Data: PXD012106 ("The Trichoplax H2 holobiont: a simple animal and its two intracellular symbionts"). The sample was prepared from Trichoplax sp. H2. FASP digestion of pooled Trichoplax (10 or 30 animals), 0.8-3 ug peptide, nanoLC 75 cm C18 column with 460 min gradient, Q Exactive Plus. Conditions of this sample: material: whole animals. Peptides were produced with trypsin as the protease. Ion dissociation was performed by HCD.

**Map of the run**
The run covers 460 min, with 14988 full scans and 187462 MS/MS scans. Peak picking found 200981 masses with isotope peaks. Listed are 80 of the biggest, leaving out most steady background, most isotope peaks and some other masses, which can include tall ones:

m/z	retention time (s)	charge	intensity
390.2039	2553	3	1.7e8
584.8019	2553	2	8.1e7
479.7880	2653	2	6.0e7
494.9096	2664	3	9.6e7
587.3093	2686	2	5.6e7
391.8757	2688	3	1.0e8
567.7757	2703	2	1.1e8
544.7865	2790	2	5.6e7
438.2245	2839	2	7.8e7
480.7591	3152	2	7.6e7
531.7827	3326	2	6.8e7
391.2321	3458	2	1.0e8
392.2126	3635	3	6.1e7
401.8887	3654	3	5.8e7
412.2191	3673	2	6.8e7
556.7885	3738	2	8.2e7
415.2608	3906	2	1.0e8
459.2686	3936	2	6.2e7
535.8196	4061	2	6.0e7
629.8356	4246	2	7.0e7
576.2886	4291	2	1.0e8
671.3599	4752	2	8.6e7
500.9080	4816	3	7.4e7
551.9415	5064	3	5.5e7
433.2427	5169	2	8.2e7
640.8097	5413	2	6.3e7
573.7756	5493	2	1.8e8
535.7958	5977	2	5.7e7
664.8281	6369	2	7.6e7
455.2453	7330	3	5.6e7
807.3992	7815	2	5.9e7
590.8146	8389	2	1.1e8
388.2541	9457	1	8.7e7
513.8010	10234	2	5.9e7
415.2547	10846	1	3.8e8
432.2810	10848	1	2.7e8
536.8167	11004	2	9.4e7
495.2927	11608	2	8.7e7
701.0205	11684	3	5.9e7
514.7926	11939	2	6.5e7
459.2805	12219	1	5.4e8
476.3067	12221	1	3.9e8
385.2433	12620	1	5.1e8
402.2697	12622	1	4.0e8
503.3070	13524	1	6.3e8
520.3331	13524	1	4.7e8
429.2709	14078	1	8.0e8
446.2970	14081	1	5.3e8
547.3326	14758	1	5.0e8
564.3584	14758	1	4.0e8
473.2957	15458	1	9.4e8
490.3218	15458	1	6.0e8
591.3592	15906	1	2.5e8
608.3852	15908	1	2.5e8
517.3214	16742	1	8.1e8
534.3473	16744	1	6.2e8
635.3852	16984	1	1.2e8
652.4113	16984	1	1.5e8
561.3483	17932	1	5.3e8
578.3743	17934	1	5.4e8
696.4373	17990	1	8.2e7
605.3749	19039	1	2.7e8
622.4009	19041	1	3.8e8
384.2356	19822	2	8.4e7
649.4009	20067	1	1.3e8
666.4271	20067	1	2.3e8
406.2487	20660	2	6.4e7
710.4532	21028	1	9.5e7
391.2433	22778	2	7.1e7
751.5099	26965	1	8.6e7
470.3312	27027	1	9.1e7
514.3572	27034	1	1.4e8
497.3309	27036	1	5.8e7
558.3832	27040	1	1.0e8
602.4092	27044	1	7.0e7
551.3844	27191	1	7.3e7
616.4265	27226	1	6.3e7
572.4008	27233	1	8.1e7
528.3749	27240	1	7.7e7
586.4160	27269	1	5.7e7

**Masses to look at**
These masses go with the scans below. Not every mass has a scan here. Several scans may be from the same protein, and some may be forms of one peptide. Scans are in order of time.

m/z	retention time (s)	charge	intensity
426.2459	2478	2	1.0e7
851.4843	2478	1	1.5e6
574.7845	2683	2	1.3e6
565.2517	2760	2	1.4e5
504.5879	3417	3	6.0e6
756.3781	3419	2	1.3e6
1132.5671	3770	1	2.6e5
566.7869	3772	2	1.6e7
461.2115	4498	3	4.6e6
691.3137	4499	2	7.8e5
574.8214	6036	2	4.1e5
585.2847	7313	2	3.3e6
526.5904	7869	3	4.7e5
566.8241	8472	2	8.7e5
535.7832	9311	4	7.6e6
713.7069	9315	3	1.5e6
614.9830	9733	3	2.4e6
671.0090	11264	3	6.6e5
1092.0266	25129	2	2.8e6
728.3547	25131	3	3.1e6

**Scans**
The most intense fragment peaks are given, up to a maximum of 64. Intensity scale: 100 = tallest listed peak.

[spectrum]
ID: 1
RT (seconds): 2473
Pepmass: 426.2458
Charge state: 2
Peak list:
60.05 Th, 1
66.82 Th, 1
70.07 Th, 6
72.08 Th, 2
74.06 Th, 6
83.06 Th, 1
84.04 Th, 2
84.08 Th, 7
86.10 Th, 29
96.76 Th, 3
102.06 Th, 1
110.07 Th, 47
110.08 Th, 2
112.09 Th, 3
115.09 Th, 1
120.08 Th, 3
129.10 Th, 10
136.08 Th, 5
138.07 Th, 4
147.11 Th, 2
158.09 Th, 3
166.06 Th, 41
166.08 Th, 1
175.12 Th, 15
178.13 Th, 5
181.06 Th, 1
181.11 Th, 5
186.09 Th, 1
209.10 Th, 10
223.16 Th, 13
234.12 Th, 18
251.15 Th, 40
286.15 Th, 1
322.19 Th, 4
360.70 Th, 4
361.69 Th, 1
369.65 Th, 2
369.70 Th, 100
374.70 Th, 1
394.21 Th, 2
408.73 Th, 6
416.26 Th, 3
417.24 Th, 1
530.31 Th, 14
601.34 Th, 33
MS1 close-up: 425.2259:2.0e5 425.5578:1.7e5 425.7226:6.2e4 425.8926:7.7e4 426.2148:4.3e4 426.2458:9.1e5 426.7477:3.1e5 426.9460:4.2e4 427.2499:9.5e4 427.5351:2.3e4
Fragment matches:
- y1 +R, 175.12
- y3 +LQ, 416.26
- y4 +N, 530.31
- y5 +A, 601.34
- y6^2 +H, 369.70
- b2 +IH, 251.15
- b3 +A, 322.19
- y1-17, 158.09
- y2-17, 286.15
- a2, 223.16
- precursor-18^2, 417.24
- int. HA-28, 181.11
- int. AN, 186.09
- int. HA, 209.10
- Imm-Q-17, 84.04
- Imm-L/I, 86.10
- Imm-H, 110.07
- Imm-R-17, 112.09
Proposed sequence: IHANLQR 99%
From: Guanine nucleotide-binding protein subunit gamma (TRIADDRAFT_37130, B3RMM7, Trichoplax adhaerens)

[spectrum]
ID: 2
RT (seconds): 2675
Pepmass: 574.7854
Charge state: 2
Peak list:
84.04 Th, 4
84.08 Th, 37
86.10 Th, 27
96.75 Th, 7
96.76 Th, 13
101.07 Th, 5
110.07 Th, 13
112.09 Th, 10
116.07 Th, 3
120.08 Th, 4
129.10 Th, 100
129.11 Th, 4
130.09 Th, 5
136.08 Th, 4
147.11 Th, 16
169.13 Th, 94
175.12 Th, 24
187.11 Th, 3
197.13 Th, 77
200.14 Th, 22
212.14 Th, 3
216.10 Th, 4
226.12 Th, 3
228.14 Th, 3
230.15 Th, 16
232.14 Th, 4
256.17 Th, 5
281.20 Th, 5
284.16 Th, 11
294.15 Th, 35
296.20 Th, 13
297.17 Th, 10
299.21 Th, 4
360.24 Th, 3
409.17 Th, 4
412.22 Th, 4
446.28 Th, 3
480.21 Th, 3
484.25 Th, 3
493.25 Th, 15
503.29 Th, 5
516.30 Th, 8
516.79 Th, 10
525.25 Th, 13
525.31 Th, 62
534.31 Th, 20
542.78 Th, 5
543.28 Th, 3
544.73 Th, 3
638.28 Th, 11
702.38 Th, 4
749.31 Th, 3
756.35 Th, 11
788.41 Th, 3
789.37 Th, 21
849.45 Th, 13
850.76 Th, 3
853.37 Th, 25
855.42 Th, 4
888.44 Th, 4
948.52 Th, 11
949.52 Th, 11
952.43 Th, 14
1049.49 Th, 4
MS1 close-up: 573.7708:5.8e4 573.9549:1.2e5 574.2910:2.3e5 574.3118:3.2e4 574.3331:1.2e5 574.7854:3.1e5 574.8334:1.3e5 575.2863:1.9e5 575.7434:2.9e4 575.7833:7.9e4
Fragment matches:
- y1 +K, 147.11
- y2 +M(+15.99), 294.15
- y3 +D, 409.17
- y4 +A, 480.21
- y6 +SA, 638.28
- y8 +SQ, 853.37
- y9 +V, 952.43
- y10 +P, 1049.49
- y10^2, 525.25
- b2 +VP, 197.13
- b3 +V, 296.20
- b9, 855.42
- y1-18, 129.10
- y1-17, 130.09
- y2-64, 230.15
- y7-17, 749.31
- y8-64, 789.37
- y9-64, 888.44
- y10-64^2, 493.25
- a2, 169.13
- precursor-64^2, 542.78
- int. PVS, 284.16
- int. PVSQ, 412.22
- Imm-Q-17, 84.04
- Imm-K-17, 84.08
- Imm-Q, 101.07
Proposed sequence: VPVSQSAADM(+15.99)K 99%
From: Guanine nucleotide-binding protein subunit gamma (TRIADDRAFT_37130, B3RMM7, Trichoplax adhaerens)
Probably mixed in: AKVFENVGKR (2+), giving y1 175.12, b2 200.14, b3 299.21, y3 360.24, b4 446.28, y7 849.45, y8 948.52

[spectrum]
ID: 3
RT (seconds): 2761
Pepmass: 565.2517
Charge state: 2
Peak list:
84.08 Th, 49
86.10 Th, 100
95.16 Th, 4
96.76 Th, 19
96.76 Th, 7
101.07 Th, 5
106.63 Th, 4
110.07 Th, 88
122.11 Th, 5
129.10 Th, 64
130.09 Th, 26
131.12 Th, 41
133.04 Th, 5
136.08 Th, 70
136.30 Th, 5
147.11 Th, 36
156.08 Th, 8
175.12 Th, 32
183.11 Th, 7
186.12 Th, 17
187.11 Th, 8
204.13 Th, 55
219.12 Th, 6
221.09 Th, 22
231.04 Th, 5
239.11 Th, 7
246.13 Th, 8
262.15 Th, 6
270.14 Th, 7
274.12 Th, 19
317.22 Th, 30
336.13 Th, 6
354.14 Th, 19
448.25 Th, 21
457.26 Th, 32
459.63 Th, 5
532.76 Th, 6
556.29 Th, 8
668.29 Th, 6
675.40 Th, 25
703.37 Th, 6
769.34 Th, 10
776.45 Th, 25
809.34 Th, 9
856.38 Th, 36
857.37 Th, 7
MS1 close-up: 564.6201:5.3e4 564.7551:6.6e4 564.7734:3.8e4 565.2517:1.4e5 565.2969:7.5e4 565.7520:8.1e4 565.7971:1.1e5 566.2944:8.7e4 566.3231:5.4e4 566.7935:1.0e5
Fragment matches:
- y1 +R, 175.12
- y2 +S, 262.15
- y6, 769.34
- y7 +S, 856.38
- b2 +LC(+57.02), 274.12
- a2, 246.13
- Imm-L/I, 86.10
- Imm-C(cam), 133.04
- Imm-Y, 136.08
Proposed sequence: LC(+57.02)STENYSR 65%; another sequence or form 35%
From: BEACH domain-containing protein (TRIADDRAFT_22959, B3RRZ7, Trichoplax adhaerens), if the peptide is right

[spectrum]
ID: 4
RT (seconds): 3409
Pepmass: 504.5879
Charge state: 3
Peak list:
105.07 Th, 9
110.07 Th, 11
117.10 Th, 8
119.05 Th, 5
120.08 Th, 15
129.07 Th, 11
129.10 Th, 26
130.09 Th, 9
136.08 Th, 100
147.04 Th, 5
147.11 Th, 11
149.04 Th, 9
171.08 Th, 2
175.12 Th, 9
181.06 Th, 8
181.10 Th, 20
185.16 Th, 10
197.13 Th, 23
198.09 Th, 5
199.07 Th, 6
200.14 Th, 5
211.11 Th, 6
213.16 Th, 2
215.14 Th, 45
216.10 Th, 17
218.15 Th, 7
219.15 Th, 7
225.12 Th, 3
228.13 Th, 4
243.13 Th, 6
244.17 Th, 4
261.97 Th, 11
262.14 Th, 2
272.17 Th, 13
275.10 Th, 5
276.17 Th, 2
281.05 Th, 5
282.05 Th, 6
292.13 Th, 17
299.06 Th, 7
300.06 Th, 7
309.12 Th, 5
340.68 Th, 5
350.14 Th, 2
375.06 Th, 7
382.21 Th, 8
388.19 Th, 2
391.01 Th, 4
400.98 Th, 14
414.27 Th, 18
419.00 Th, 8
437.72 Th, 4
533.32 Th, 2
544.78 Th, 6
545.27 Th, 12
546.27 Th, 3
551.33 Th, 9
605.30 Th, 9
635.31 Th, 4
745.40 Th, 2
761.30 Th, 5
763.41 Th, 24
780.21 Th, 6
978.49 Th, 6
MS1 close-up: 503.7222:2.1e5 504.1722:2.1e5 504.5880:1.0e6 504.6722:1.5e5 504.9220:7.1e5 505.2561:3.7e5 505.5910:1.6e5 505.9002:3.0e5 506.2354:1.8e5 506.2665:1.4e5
Fragment matches:
- y1 +K, 147.11
- y2 +A, 218.15
- y4 +PV, 414.27
- y5 +H, 551.33
- y5^2, 276.17
- y7 +PD, 763.41
- y7^2, 382.21
- y9 +SQ, 978.49
- y11^2 +YQ, 635.31
- b2 +EI, 243.13
- y1-18, 129.10
- y1-17, 130.09
- y2-18, 200.14
- y7-18, 745.40
- y8-17^2, 437.72
- y10-18^2, 544.78
- y10-17^2, 545.27
- b2-18, 225.12
- b3-18, 388.19
- a2, 215.14
- int. PV, 197.13
- int. QS-18, 198.09
- int. QS, 216.10
- int. YQ, 292.13
- int. PDH, 350.14
- int. PDHPV, 546.27
- Imm-H, 110.07
- Imm-Y, 136.08
Proposed sequence: EIYQSQPDHPVAK 99%
From: Multifunctional fusion protein (TRIADDRAFT_26837, B3S075, Trichoplax adhaerens)

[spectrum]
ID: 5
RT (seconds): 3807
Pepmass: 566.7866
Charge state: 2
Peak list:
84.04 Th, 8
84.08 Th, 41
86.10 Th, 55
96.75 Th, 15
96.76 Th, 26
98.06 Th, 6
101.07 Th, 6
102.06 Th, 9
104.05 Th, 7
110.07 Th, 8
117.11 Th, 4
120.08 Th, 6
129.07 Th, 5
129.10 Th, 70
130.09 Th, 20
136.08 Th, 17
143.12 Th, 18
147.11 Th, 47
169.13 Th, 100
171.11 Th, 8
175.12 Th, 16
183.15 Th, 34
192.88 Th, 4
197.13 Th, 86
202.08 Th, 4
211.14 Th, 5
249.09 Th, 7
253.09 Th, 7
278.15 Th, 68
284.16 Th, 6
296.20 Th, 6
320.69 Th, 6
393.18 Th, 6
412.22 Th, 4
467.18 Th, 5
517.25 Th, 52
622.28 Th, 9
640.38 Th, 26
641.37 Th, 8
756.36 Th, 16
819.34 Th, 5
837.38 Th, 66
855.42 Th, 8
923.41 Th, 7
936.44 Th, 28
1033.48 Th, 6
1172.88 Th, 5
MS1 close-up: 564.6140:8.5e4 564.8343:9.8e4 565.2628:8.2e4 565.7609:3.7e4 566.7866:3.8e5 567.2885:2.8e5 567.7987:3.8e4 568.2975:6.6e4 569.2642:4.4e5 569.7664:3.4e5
Against scan 2, the neutral mass is about 16.00 Da lighter. Recurring here: that scan's b2, b3, b9 and y1. Shifted by that mass: scan 2's y2 to 278.15, y3 to 393.18, y6 to 622.28, y8 to 837.38, y9 to 936.44.
Fragment matches:
- y1 +K, 147.11
- y2 +M, 278.15
- y3 +D, 393.18
- y6 +SAA, 622.28
- y8 +SQ, 837.38
- y9 +V, 936.44
- y10^2 +P, 517.25
- b2 +VP, 197.13
- b3 +V, 296.20
- b9, 855.42
- y1-18, 129.10
- y1-17, 130.09
- a2, 169.13
- int. PVS, 284.16
- int. PVSQ, 412.22
- Imm-Q-17, 84.04
- Imm-K-17, 84.08
- Imm-Q, 101.07
- Imm-M, 104.05
Proposed sequence: VPVSQSAADMK 99%
From: Guanine nucleotide-binding protein subunit gamma (TRIADDRAFT_37130, B3RMM7, Trichoplax adhaerens)

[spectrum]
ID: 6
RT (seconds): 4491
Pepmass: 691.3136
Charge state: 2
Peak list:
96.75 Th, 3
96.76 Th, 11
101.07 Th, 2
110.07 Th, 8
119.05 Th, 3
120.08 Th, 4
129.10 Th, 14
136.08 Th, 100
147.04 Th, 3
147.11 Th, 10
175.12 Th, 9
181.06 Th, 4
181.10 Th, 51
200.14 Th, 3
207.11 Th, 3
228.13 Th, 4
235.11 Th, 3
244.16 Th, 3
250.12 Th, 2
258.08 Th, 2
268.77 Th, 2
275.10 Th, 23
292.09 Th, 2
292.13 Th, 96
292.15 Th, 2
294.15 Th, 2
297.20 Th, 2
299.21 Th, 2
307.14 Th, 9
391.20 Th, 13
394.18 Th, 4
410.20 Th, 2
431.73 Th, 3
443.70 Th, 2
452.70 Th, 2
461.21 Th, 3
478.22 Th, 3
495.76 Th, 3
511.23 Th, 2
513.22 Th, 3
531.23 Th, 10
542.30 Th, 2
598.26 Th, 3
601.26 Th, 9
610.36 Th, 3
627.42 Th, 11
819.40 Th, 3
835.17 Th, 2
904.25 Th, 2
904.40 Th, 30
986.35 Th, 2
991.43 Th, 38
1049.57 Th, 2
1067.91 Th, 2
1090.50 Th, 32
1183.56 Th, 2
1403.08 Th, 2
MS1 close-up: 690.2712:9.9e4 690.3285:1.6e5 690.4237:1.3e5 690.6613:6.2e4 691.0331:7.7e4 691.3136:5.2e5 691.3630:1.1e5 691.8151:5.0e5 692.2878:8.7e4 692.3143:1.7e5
Fragment matches:
- y1 +K, 147.11
- y2 +C(+57.02), 307.14
- y3 +S, 394.18
- y4 +H, 531.23
- y7 +PFE, 904.40
- y7^2, 452.70
- y8 +S, 991.43
- y9 +V, 1090.50
- b2 +YQ, 292.13
- b3 +V, 391.20
- b4 +S, 478.22
- y1-18, 129.10
- y4-18, 513.22
- y7-18^2, 443.70
- y10-17^2, 601.26
- b2-17, 275.10
- int. QV-28, 200.14
- int. QV, 228.13
- int. PFEH, 511.23
- int. PFEHS, 598.26
- Imm-Q, 101.07
- Imm-H, 110.07
- Imm-F, 120.08
- Imm-Y, 136.08
Proposed sequence: YQVSPFEHSC(+57.02)K 99%
From: Multifunctional fusion protein (TRIADDRAFT_26837, B3S075, Trichoplax adhaerens)

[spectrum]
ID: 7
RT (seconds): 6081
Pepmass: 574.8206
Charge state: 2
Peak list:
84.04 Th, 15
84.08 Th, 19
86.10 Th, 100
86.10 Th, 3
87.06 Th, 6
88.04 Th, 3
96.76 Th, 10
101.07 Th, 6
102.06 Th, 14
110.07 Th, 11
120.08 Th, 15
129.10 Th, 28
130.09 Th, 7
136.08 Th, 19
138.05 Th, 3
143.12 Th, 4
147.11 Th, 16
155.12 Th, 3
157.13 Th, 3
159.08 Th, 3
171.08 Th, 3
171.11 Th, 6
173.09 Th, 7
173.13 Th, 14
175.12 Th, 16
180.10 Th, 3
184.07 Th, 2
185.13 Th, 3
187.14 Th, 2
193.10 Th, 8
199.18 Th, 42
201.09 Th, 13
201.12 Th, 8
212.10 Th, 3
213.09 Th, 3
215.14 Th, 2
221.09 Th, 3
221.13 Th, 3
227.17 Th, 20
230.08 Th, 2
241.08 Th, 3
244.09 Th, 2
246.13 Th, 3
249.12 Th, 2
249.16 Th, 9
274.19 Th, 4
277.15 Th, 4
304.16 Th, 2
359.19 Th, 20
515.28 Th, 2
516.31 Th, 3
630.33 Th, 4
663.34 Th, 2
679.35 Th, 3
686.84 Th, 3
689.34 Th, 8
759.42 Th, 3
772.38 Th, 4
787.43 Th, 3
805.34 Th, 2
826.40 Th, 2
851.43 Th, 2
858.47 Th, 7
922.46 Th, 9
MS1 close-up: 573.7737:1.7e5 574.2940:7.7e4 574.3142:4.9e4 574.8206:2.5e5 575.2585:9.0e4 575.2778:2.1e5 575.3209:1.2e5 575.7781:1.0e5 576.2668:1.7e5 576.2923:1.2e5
Fragment matches:
- y1 +K, 147.11
- y5, 516.31
- y6 +M(+15.99), 663.34
- y8 +ST, 851.43
- y9 +A, 922.46
- b2 +IL, 227.17
- y1-18, 129.10
- y1-17, 130.09
- y2-17, 201.12
- y8-64, 787.43
- y9-64, 858.47
- a2, 199.18
- Imm-Q-17, 84.04
- Imm-K-17, 84.08
- Imm-L/I, 86.10
- Imm-Q, 101.07
Proposed sequence: ILASTM(+15.99)LGQAK 99%
From: Multifunctional fusion protein (TRIADDRAFT_26837, B3S075, Trichoplax adhaerens)

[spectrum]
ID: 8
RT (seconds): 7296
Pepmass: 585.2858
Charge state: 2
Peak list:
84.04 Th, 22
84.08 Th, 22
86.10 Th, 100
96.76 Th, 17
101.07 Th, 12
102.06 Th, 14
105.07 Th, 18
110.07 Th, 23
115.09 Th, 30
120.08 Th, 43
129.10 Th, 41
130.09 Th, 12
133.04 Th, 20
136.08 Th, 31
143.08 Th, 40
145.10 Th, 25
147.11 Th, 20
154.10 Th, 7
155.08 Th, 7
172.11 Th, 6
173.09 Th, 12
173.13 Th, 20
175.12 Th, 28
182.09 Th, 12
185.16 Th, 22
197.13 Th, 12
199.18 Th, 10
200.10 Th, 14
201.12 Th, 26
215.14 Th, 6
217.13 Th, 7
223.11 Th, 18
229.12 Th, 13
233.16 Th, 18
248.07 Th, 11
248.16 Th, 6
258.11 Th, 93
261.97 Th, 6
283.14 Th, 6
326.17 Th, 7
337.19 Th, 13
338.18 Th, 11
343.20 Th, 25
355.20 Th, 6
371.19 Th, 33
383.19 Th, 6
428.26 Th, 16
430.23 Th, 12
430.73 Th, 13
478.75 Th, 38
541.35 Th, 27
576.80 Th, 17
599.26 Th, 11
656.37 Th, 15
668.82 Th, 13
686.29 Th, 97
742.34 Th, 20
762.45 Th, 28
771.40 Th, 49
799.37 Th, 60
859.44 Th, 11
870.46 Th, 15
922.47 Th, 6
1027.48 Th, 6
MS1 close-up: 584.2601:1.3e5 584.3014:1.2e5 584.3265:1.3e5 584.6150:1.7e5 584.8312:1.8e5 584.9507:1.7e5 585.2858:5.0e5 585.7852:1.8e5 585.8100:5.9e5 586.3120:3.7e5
Fragment matches:
- y1 +R, 175.12
- y2 +Y, 338.18
- y4 +TC(+57.02), 599.26
- y5 +S, 686.29
- y6 +I, 799.37
- y8 +DL, 1027.48
- b2 +AA, 143.08
- b3 +D, 258.11
- b4 +L, 371.19
- a2, 115.09
- a4, 343.20
- Imm-L/I, 86.10
- Imm-C(cam), 133.04
- Imm-Y, 136.08
Proposed sequence: AADLISTC(+57.02)YR 99%
From: Multifunctional fusion protein (TRIADDRAFT_26837, B3S075, Trichoplax adhaerens)

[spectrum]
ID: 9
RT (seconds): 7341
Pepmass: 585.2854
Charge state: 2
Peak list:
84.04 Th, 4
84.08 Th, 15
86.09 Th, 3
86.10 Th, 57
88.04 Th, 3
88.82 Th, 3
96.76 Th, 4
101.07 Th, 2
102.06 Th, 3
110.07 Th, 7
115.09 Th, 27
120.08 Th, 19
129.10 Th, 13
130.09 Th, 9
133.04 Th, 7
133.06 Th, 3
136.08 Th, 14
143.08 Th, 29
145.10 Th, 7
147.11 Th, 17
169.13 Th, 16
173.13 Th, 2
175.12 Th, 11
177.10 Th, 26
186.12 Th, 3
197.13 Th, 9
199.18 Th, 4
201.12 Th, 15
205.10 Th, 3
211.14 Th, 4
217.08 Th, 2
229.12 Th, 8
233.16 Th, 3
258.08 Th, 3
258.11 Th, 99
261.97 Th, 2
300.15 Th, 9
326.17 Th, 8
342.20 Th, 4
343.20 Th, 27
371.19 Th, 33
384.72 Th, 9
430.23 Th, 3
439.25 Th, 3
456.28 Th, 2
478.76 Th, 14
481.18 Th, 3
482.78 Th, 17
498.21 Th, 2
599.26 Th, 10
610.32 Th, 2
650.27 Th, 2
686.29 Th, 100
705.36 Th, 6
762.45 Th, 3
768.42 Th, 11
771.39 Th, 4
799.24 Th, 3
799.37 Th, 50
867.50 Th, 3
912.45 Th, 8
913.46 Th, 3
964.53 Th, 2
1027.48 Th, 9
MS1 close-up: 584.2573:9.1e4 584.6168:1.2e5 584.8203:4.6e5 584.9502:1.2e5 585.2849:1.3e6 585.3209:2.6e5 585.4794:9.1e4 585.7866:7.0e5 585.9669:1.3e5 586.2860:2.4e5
Same precursor as scan 8. Recurring here: scan 8's b2, b3, b4, y1, y4, y5, y6 and y8.
Fragment matches:
- y1 +R, 175.12
- y3 +C(+57.02)Y, 498.21
- y4 +T, 599.26
- y5 +S, 686.29
- y6 +I, 799.37
- y8 +DL, 1027.48
- b2 +AA, 143.08
- b3 +D, 258.11
- b4 +L, 371.19
- y3-17, 481.18
- a2, 115.09
- a4, 343.20
- int. IS-28, 173.13
- int. IS, 201.12
- int. DL, 229.12
- int. ADL, 300.15
- int. DLI, 342.20
- Imm-L/I, 86.10
- Imm-D, 88.04
- Imm-C(cam), 133.04
- Imm-Y, 136.08
Proposed sequence: AADLISTC(+57.02)YR 99%
From: Multifunctional fusion protein (TRIADDRAFT_26837, B3S075, Trichoplax adhaerens)

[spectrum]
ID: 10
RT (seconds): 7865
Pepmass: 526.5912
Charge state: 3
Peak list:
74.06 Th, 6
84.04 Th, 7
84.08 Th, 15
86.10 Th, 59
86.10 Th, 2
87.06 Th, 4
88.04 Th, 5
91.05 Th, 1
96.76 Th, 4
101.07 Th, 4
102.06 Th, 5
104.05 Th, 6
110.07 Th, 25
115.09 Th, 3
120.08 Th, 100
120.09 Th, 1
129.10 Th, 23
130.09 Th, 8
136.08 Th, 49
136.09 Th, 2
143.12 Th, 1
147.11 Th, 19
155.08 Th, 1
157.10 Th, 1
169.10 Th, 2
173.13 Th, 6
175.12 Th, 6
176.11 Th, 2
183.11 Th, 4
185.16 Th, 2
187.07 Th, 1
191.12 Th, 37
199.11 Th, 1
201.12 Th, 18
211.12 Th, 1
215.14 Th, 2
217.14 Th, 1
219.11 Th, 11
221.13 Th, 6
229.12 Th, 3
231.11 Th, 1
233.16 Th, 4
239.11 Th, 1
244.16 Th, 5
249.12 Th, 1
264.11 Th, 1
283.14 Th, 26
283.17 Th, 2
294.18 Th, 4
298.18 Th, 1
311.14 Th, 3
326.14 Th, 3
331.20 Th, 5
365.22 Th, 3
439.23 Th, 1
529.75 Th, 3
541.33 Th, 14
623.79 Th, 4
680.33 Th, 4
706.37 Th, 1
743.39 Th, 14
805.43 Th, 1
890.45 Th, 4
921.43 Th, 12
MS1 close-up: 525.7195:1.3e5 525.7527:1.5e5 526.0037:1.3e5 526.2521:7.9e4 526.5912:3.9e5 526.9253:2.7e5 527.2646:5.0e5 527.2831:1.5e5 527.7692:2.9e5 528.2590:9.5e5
Fragment matches:
- y1 +K, 147.11
- y1^2, 74.06
- y2 +F, 294.18
- y3 +A, 365.22
- y3^2, 183.11
- y8, 921.43
- y9^2 +H, 529.75
- y11^2 +ST, 623.79
- y12^2 +L, 680.33
- b2 +AF, 219.11
- y1-18, 129.10
- y1-17, 130.09
- a2, 191.12
- int. LS-28, 173.13
- int. DA, 187.07
- int. LS, 201.12
- int. TH-28, 211.12
- int. TH, 239.11
- int. STH, 326.14
- int. LSTH, 439.23
- Imm-E-18, 84.04
- Imm-K-17, 84.08
- Imm-L/I, 86.10
- Imm-N, 87.06
- Imm-D, 88.04
- Imm-E, 102.06
- Imm-H, 110.07
- Imm-F, 120.08
Proposed sequence: AFLSTHPNTEDAFK 99%
From: non-specific serine/threonine protein kinase (TRIADDRAFT_24075, B3RV43, Trichoplax adhaerens)

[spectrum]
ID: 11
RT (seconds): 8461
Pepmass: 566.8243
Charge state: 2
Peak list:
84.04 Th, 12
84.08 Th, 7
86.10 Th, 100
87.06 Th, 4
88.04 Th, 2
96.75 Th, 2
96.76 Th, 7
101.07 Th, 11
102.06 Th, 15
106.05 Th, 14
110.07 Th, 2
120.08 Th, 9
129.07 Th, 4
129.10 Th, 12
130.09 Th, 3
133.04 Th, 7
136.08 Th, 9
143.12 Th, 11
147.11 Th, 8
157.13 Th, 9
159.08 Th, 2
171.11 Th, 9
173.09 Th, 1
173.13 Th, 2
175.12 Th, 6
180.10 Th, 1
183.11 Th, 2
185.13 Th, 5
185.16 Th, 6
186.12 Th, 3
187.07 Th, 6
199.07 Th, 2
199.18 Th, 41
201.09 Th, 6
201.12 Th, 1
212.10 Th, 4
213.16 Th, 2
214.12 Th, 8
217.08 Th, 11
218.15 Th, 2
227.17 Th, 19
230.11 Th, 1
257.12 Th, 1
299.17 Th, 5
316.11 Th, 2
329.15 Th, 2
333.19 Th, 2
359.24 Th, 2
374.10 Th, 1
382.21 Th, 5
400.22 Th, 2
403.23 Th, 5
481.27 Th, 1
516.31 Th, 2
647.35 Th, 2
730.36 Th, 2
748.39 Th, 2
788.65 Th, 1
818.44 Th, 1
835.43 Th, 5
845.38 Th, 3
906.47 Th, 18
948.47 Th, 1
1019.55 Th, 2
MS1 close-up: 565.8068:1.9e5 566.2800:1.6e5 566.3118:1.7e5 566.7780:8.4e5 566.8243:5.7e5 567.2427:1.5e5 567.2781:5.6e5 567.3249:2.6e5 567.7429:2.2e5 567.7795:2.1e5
Compared with scan 7, this peptide measures about 15.99 Da lighter. Shared peaks include that scan's b2, y1 and y5. Moved by the same mass: scan 7's y6 to 647.35, y8 to 835.43, y9 to 906.47.
Fragment matches:
- y1 +K, 147.11
- y2 +A, 218.15
- y4 +GQ, 403.23
- y5 +L, 516.31
- y6 +M, 647.35
- y7 +T, 748.39
- y8 +S, 835.43
- y9 +A, 906.47
- y10 +L, 1019.55
- b2 +IL, 227.17
- y1-18, 129.10
- y1-17, 130.09
- y2-17, 201.12
- a2, 199.18
- int. LG-28, 143.12
- int. LA-28, 157.13
- int. AS, 159.08
- int. LG, 171.11
- int. LA, 185.13
- int. GQA, 257.12
- int. LGQ, 299.17
- Imm-Q-17, 84.04
- Imm-K-17, 84.08
- Imm-L/I, 86.10
- Imm-Q, 101.07
Proposed sequence: ILASTMLGQAK 99%
From: Multifunctional fusion protein (TRIADDRAFT_26837, B3S075, Trichoplax adhaerens)

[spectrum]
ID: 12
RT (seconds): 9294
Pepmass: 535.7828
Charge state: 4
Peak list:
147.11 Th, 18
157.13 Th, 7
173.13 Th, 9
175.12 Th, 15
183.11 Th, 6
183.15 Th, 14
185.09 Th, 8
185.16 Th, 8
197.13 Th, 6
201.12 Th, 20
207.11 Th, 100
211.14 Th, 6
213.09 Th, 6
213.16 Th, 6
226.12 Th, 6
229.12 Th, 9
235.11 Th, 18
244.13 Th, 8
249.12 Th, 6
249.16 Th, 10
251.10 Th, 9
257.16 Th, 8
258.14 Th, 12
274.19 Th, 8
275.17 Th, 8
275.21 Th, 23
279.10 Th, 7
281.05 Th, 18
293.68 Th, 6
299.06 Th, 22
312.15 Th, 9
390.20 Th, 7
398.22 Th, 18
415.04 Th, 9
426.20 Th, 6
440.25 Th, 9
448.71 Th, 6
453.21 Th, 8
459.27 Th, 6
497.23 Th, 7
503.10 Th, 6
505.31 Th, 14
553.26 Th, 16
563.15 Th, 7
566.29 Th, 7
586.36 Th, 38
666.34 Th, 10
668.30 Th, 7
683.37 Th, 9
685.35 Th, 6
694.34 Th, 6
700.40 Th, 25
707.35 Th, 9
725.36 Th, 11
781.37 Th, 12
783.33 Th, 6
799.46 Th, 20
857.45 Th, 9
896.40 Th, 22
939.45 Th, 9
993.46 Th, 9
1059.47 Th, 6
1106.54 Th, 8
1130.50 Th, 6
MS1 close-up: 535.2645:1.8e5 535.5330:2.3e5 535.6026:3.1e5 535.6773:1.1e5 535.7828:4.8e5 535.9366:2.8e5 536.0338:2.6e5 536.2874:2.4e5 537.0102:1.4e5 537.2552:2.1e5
Fragment matches:
- y1 +K, 147.11
- y2 +K, 275.21
- y5 +PVD, 586.36
- y5^2, 293.68
- y6 +N, 700.40
- y7 +V, 799.46
- y9^2 +PL, 505.31
- b2 +AY, 235.11
- b10, 1130.50
- y6-17, 683.37
- a2, 207.11
- int. PVD, 312.15
- int. NPVD, 426.20
- int. PVDK, 440.25
- int. IDSH, 453.21
Proposed sequence: AYIDSHIQSDPLVNPVDKK as its M+1 isotope 90%
From: Guanine nucleotide-binding protein subunit gamma (TRIADDRAFT_37130, B3RMM7, Trichoplax adhaerens)

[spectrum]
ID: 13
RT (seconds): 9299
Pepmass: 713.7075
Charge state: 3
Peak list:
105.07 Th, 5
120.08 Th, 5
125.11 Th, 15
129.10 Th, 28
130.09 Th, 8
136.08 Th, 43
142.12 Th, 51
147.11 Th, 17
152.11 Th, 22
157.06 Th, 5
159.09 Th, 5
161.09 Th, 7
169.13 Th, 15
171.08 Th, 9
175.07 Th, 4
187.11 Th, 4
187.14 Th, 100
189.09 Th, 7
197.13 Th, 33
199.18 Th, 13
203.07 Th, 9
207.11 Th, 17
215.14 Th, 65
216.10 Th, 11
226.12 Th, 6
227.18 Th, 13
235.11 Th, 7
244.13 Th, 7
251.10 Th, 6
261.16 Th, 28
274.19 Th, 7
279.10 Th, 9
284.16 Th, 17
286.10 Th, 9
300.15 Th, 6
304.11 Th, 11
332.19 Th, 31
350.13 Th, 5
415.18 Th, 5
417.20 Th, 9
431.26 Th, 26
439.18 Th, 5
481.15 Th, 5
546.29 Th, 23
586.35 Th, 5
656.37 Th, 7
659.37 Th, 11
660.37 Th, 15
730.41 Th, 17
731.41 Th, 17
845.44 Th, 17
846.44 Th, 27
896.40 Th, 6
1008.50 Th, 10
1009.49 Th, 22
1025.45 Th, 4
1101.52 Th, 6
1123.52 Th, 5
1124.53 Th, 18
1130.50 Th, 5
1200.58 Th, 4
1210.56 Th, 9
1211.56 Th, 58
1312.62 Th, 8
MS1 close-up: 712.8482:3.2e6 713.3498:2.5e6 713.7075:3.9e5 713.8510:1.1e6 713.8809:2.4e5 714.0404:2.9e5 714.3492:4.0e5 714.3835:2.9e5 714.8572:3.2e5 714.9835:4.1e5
Fragment matches:
- y1 +K, 147.11
- y5, 586.35
- b2 +AY, 235.11
- b10, 1130.50
- y1-18, 129.10
- y1-17, 130.09
- y3-17^2, 187.11
- b11-17, 1210.56
- a2, 207.11
- Imm-Y, 136.08
Proposed sequence: AYIDSHIQSDPLVNPVDKK 60%; another sequence or form 40%
From: Guanine nucleotide-binding protein subunit gamma (TRIADDRAFT_37130, B3RMM7, Trichoplax adhaerens), if the peptide is right
Probably mixed in: LTSDYDALDVANK (2+), giving b2 215.14, y2 261.16, y3 332.19, b4 417.20, y4 431.26, y5 546.29, y6 659.37, y7 730.41, y8 845.44, y9 1008.50, y10 1123.52

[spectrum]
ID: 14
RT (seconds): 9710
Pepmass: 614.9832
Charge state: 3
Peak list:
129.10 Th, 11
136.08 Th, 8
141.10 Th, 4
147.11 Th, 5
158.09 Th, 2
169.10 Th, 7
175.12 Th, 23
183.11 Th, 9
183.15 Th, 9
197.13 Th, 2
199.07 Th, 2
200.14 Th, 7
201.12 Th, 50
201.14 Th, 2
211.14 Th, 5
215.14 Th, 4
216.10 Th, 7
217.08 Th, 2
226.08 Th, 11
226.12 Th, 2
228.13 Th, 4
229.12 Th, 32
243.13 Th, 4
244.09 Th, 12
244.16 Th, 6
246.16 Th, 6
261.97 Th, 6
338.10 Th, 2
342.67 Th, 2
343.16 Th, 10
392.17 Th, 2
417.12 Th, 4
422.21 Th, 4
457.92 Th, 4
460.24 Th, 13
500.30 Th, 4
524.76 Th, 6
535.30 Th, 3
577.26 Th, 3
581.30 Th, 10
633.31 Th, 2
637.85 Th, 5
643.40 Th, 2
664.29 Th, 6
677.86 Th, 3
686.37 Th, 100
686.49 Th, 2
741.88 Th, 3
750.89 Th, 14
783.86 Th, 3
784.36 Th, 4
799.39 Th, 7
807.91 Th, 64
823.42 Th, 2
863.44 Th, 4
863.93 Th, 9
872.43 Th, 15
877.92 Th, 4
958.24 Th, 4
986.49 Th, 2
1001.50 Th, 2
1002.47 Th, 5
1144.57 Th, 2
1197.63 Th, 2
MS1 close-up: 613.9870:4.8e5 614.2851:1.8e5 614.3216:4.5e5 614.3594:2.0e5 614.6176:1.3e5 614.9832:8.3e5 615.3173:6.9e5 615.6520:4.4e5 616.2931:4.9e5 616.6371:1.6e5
Fragment matches:
- y1 +R, 175.12
- y8^2, 460.24
- y9^2 +E, 524.76
- y10^2 +L, 581.30
- y11^2 +I, 637.85
- y12^2 +P, 686.37
- y13^2 +E, 750.89
- y14^2 +N, 807.91
- y15^2 +E, 872.43
- b2 +VE, 229.12
- b3 +N, 343.16
- y1-17, 158.09
- y10-17, 1144.57
- y12-17^2, 677.86
- y13-18^2, 741.88
- y14-17^2, 799.39
- y15-18^2, 863.44
- y15-17^2, 863.93
- a2, 201.12
- int. PI-28, 183.15
- int. PI, 211.14
- int. LE-28, 215.14
- int. GSA, 216.10
- int. EN-18, 226.08
- int. LE, 243.13
- int. EN, 244.09
Proposed sequence: VENEPILEFRPGSAER 99%
From: Multifunctional fusion protein (TRIADDRAFT_26837, B3S075, Trichoplax adhaerens)

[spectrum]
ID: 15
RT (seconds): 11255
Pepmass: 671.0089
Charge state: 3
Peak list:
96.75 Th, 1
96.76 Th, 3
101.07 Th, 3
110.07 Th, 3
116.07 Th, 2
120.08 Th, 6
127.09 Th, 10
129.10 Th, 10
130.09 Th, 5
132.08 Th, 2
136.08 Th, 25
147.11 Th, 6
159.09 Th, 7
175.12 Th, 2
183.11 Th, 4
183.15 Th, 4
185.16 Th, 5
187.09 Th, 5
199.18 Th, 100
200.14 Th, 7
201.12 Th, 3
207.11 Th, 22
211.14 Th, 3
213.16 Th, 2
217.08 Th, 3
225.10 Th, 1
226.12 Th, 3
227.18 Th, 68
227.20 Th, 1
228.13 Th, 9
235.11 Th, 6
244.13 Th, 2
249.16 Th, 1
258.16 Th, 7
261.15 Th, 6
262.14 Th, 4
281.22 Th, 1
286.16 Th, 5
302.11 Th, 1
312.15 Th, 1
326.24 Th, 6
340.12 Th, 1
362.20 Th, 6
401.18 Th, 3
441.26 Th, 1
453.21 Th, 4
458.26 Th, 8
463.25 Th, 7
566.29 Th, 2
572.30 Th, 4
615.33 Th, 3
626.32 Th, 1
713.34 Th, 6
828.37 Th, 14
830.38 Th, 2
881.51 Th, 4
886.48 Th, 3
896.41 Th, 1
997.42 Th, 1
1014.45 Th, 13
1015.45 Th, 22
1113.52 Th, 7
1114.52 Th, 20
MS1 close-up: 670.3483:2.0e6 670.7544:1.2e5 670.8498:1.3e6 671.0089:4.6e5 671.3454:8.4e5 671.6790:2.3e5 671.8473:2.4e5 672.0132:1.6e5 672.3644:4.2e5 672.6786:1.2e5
Fragment matches:
- y1 +K, 147.11
- y2 +D, 262.14
- y4 +PV, 458.26
- y5 +N, 572.30
- y8 +PLV, 881.51
- y8^2, 441.26
- b2 +AY, 235.11
- y1-18, 129.10
- y1-17, 130.09
- y2-18, 244.13
- a2, 207.11
- Imm-Q, 101.07
- Imm-H, 110.07
- Imm-Y, 136.08
Proposed sequence: AYIDSHIQSDPLVNPVDK 90%
From: Guanine nucleotide-binding protein subunit gamma (TRIADDRAFT_37130, B3RMM7, Trichoplax adhaerens)

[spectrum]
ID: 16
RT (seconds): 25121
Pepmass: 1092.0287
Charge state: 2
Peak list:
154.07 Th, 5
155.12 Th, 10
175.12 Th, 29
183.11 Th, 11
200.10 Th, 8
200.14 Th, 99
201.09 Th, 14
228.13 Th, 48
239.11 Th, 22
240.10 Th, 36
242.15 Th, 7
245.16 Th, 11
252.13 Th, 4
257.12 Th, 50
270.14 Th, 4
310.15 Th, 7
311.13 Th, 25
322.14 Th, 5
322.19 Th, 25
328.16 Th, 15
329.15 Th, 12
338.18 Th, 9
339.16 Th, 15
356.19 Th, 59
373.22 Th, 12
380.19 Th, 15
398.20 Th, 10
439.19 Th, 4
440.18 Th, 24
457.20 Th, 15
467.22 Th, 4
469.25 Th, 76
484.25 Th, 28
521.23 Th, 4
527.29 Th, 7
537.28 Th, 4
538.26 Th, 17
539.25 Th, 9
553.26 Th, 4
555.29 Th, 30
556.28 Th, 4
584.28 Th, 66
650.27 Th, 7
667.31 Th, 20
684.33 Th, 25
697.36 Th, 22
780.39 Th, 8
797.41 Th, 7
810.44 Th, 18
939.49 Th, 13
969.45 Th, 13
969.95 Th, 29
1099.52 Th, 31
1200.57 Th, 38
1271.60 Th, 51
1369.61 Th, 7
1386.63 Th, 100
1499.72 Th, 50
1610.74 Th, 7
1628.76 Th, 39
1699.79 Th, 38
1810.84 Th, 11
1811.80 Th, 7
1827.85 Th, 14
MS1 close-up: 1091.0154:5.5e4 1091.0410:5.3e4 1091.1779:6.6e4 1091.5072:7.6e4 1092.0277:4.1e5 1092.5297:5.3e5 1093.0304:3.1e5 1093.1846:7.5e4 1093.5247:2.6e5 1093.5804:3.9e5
Fragment matches:
- y1 +R, 175.12
- y2 +F, 322.19
- y3 +F, 469.25
- y4 +D, 584.28
- y5 +I, 697.36
- y6 +L, 810.44
- y7 +E, 939.49
- y8 +C(+57.02), 1099.52
- y9 +T, 1200.57
- y10 +A, 1271.60
- y11 +D, 1386.63
- y12 +I, 1499.72
- y13 +E, 1628.76
- y14 +A, 1699.79
- y15 +Q, 1827.85
- b2 +NI, 228.13
- b3 +Q, 356.19
- b4 +Q, 484.25
- b5 +A, 555.29
- b6 +E, 684.33
- b7 +I, 797.41
- y11-17, 1369.61
- y13-18, 1610.74
- y16-18^2, 969.45
- y16-17^2, 969.95
- b3-18, 338.18
- b3-17, 339.16
- b4-17, 467.22
- b5-18, 537.28
- b5-17, 538.26
- b6-17, 667.31
- b7-17, 780.39
- a2, 200.14
- a5, 527.29
- int. QA, 200.10
- int. AE, 201.09
- int. IQ, 242.15
- int. QQ, 257.12
- int. QAE-18, 311.13
- int. QQA, 328.16
- int. QAE, 329.15
- int. QQAE, 457.20
Proposed sequence: NIQQAEIDATC(+57.02)ELIDFFR 99%
From: Multifunctional fusion protein (TRIADDRAFT_26837, B3S075, Trichoplax adhaerens)

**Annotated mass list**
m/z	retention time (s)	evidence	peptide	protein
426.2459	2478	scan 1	IHANLQR	Guanine nucleotide-binding protein subunit gamma (B3RMM7)
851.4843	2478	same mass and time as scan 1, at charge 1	IHANLQR	Guanine nucleotide-binding protein subunit gamma (B3RMM7)
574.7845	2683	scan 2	VPVSQSAADM(+15.99)K	Guanine nucleotide-binding protein subunit gamma (B3RMM7)
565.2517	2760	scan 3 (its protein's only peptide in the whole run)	LC(+57.02)STENYSR (uncertain)	BEACH domain-containing protein (B3RRZ7), if the peptide is right (rests on one peptide)
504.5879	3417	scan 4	EIYQSQPDHPVAK	Multifunctional fusion protein (B3S075)
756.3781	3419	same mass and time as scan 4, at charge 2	EIYQSQPDHPVAK	Multifunctional fusion protein (B3S075)
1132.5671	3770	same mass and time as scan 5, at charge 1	VPVSQSAADMK	Guanine nucleotide-binding protein subunit gamma (B3RMM7)
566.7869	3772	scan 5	VPVSQSAADMK	Guanine nucleotide-binding protein subunit gamma (B3RMM7)
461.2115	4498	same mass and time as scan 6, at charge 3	YQVSPFEHSC(+57.02)K	Multifunctional fusion protein (B3S075)
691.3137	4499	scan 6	YQVSPFEHSC(+57.02)K	Multifunctional fusion protein (B3S075)
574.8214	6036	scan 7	ILASTM(+15.99)LGQAK	Multifunctional fusion protein (B3S075)
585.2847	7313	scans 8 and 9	AADLISTC(+57.02)YR	Multifunctional fusion protein (B3S075)
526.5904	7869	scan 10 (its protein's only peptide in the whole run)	AFLSTHPNTEDAFK	non-specific serine/threonine protein kinase (B3RV43) (rests on one peptide)
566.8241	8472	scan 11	ILASTMLGQAK	Multifunctional fusion protein (B3S075)
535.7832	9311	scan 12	AYIDSHIQSDPLVNPVDKK as its M+1 isotope	Guanine nucleotide-binding protein subunit gamma (B3RMM7)
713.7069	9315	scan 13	AYIDSHIQSDPLVNPVDKK (uncertain)	Guanine nucleotide-binding protein subunit gamma (B3RMM7), if the peptide is right
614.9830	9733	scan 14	VENEPILEFRPGSAER	Multifunctional fusion protein (B3S075)
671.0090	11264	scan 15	AYIDSHIQSDPLVNPVDK	Guanine nucleotide-binding protein subunit gamma (B3RMM7)
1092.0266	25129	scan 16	NIQQAEIDATC(+57.02)ELIDFFR	Multifunctional fusion protein (B3S075)
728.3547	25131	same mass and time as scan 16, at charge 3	NIQQAEIDATC(+57.02)ELIDFFR	Multifunctional fusion protein (B3S075)

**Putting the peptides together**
- Scans 1, 2, 5, 12 and 15: 4 peptides of Guanine nucleotide-binding protein subunit gamma (TRIADDRAFT_37130, B3RMM7, Trichoplax adhaerens). These scans cover residues 17-53 of its 66 residues. Scan 13 may belong here too.
- Scans 4, 6, 7, 8, 9, 11, 14 and 16: 6 peptides of Multifunctional fusion protein (TRIADDRAFT_26837, B3S075, Trichoplax adhaerens). These scans cover residues 2-17, 50-60, 101-110, 113-141 and 149-161 of its 535 residues.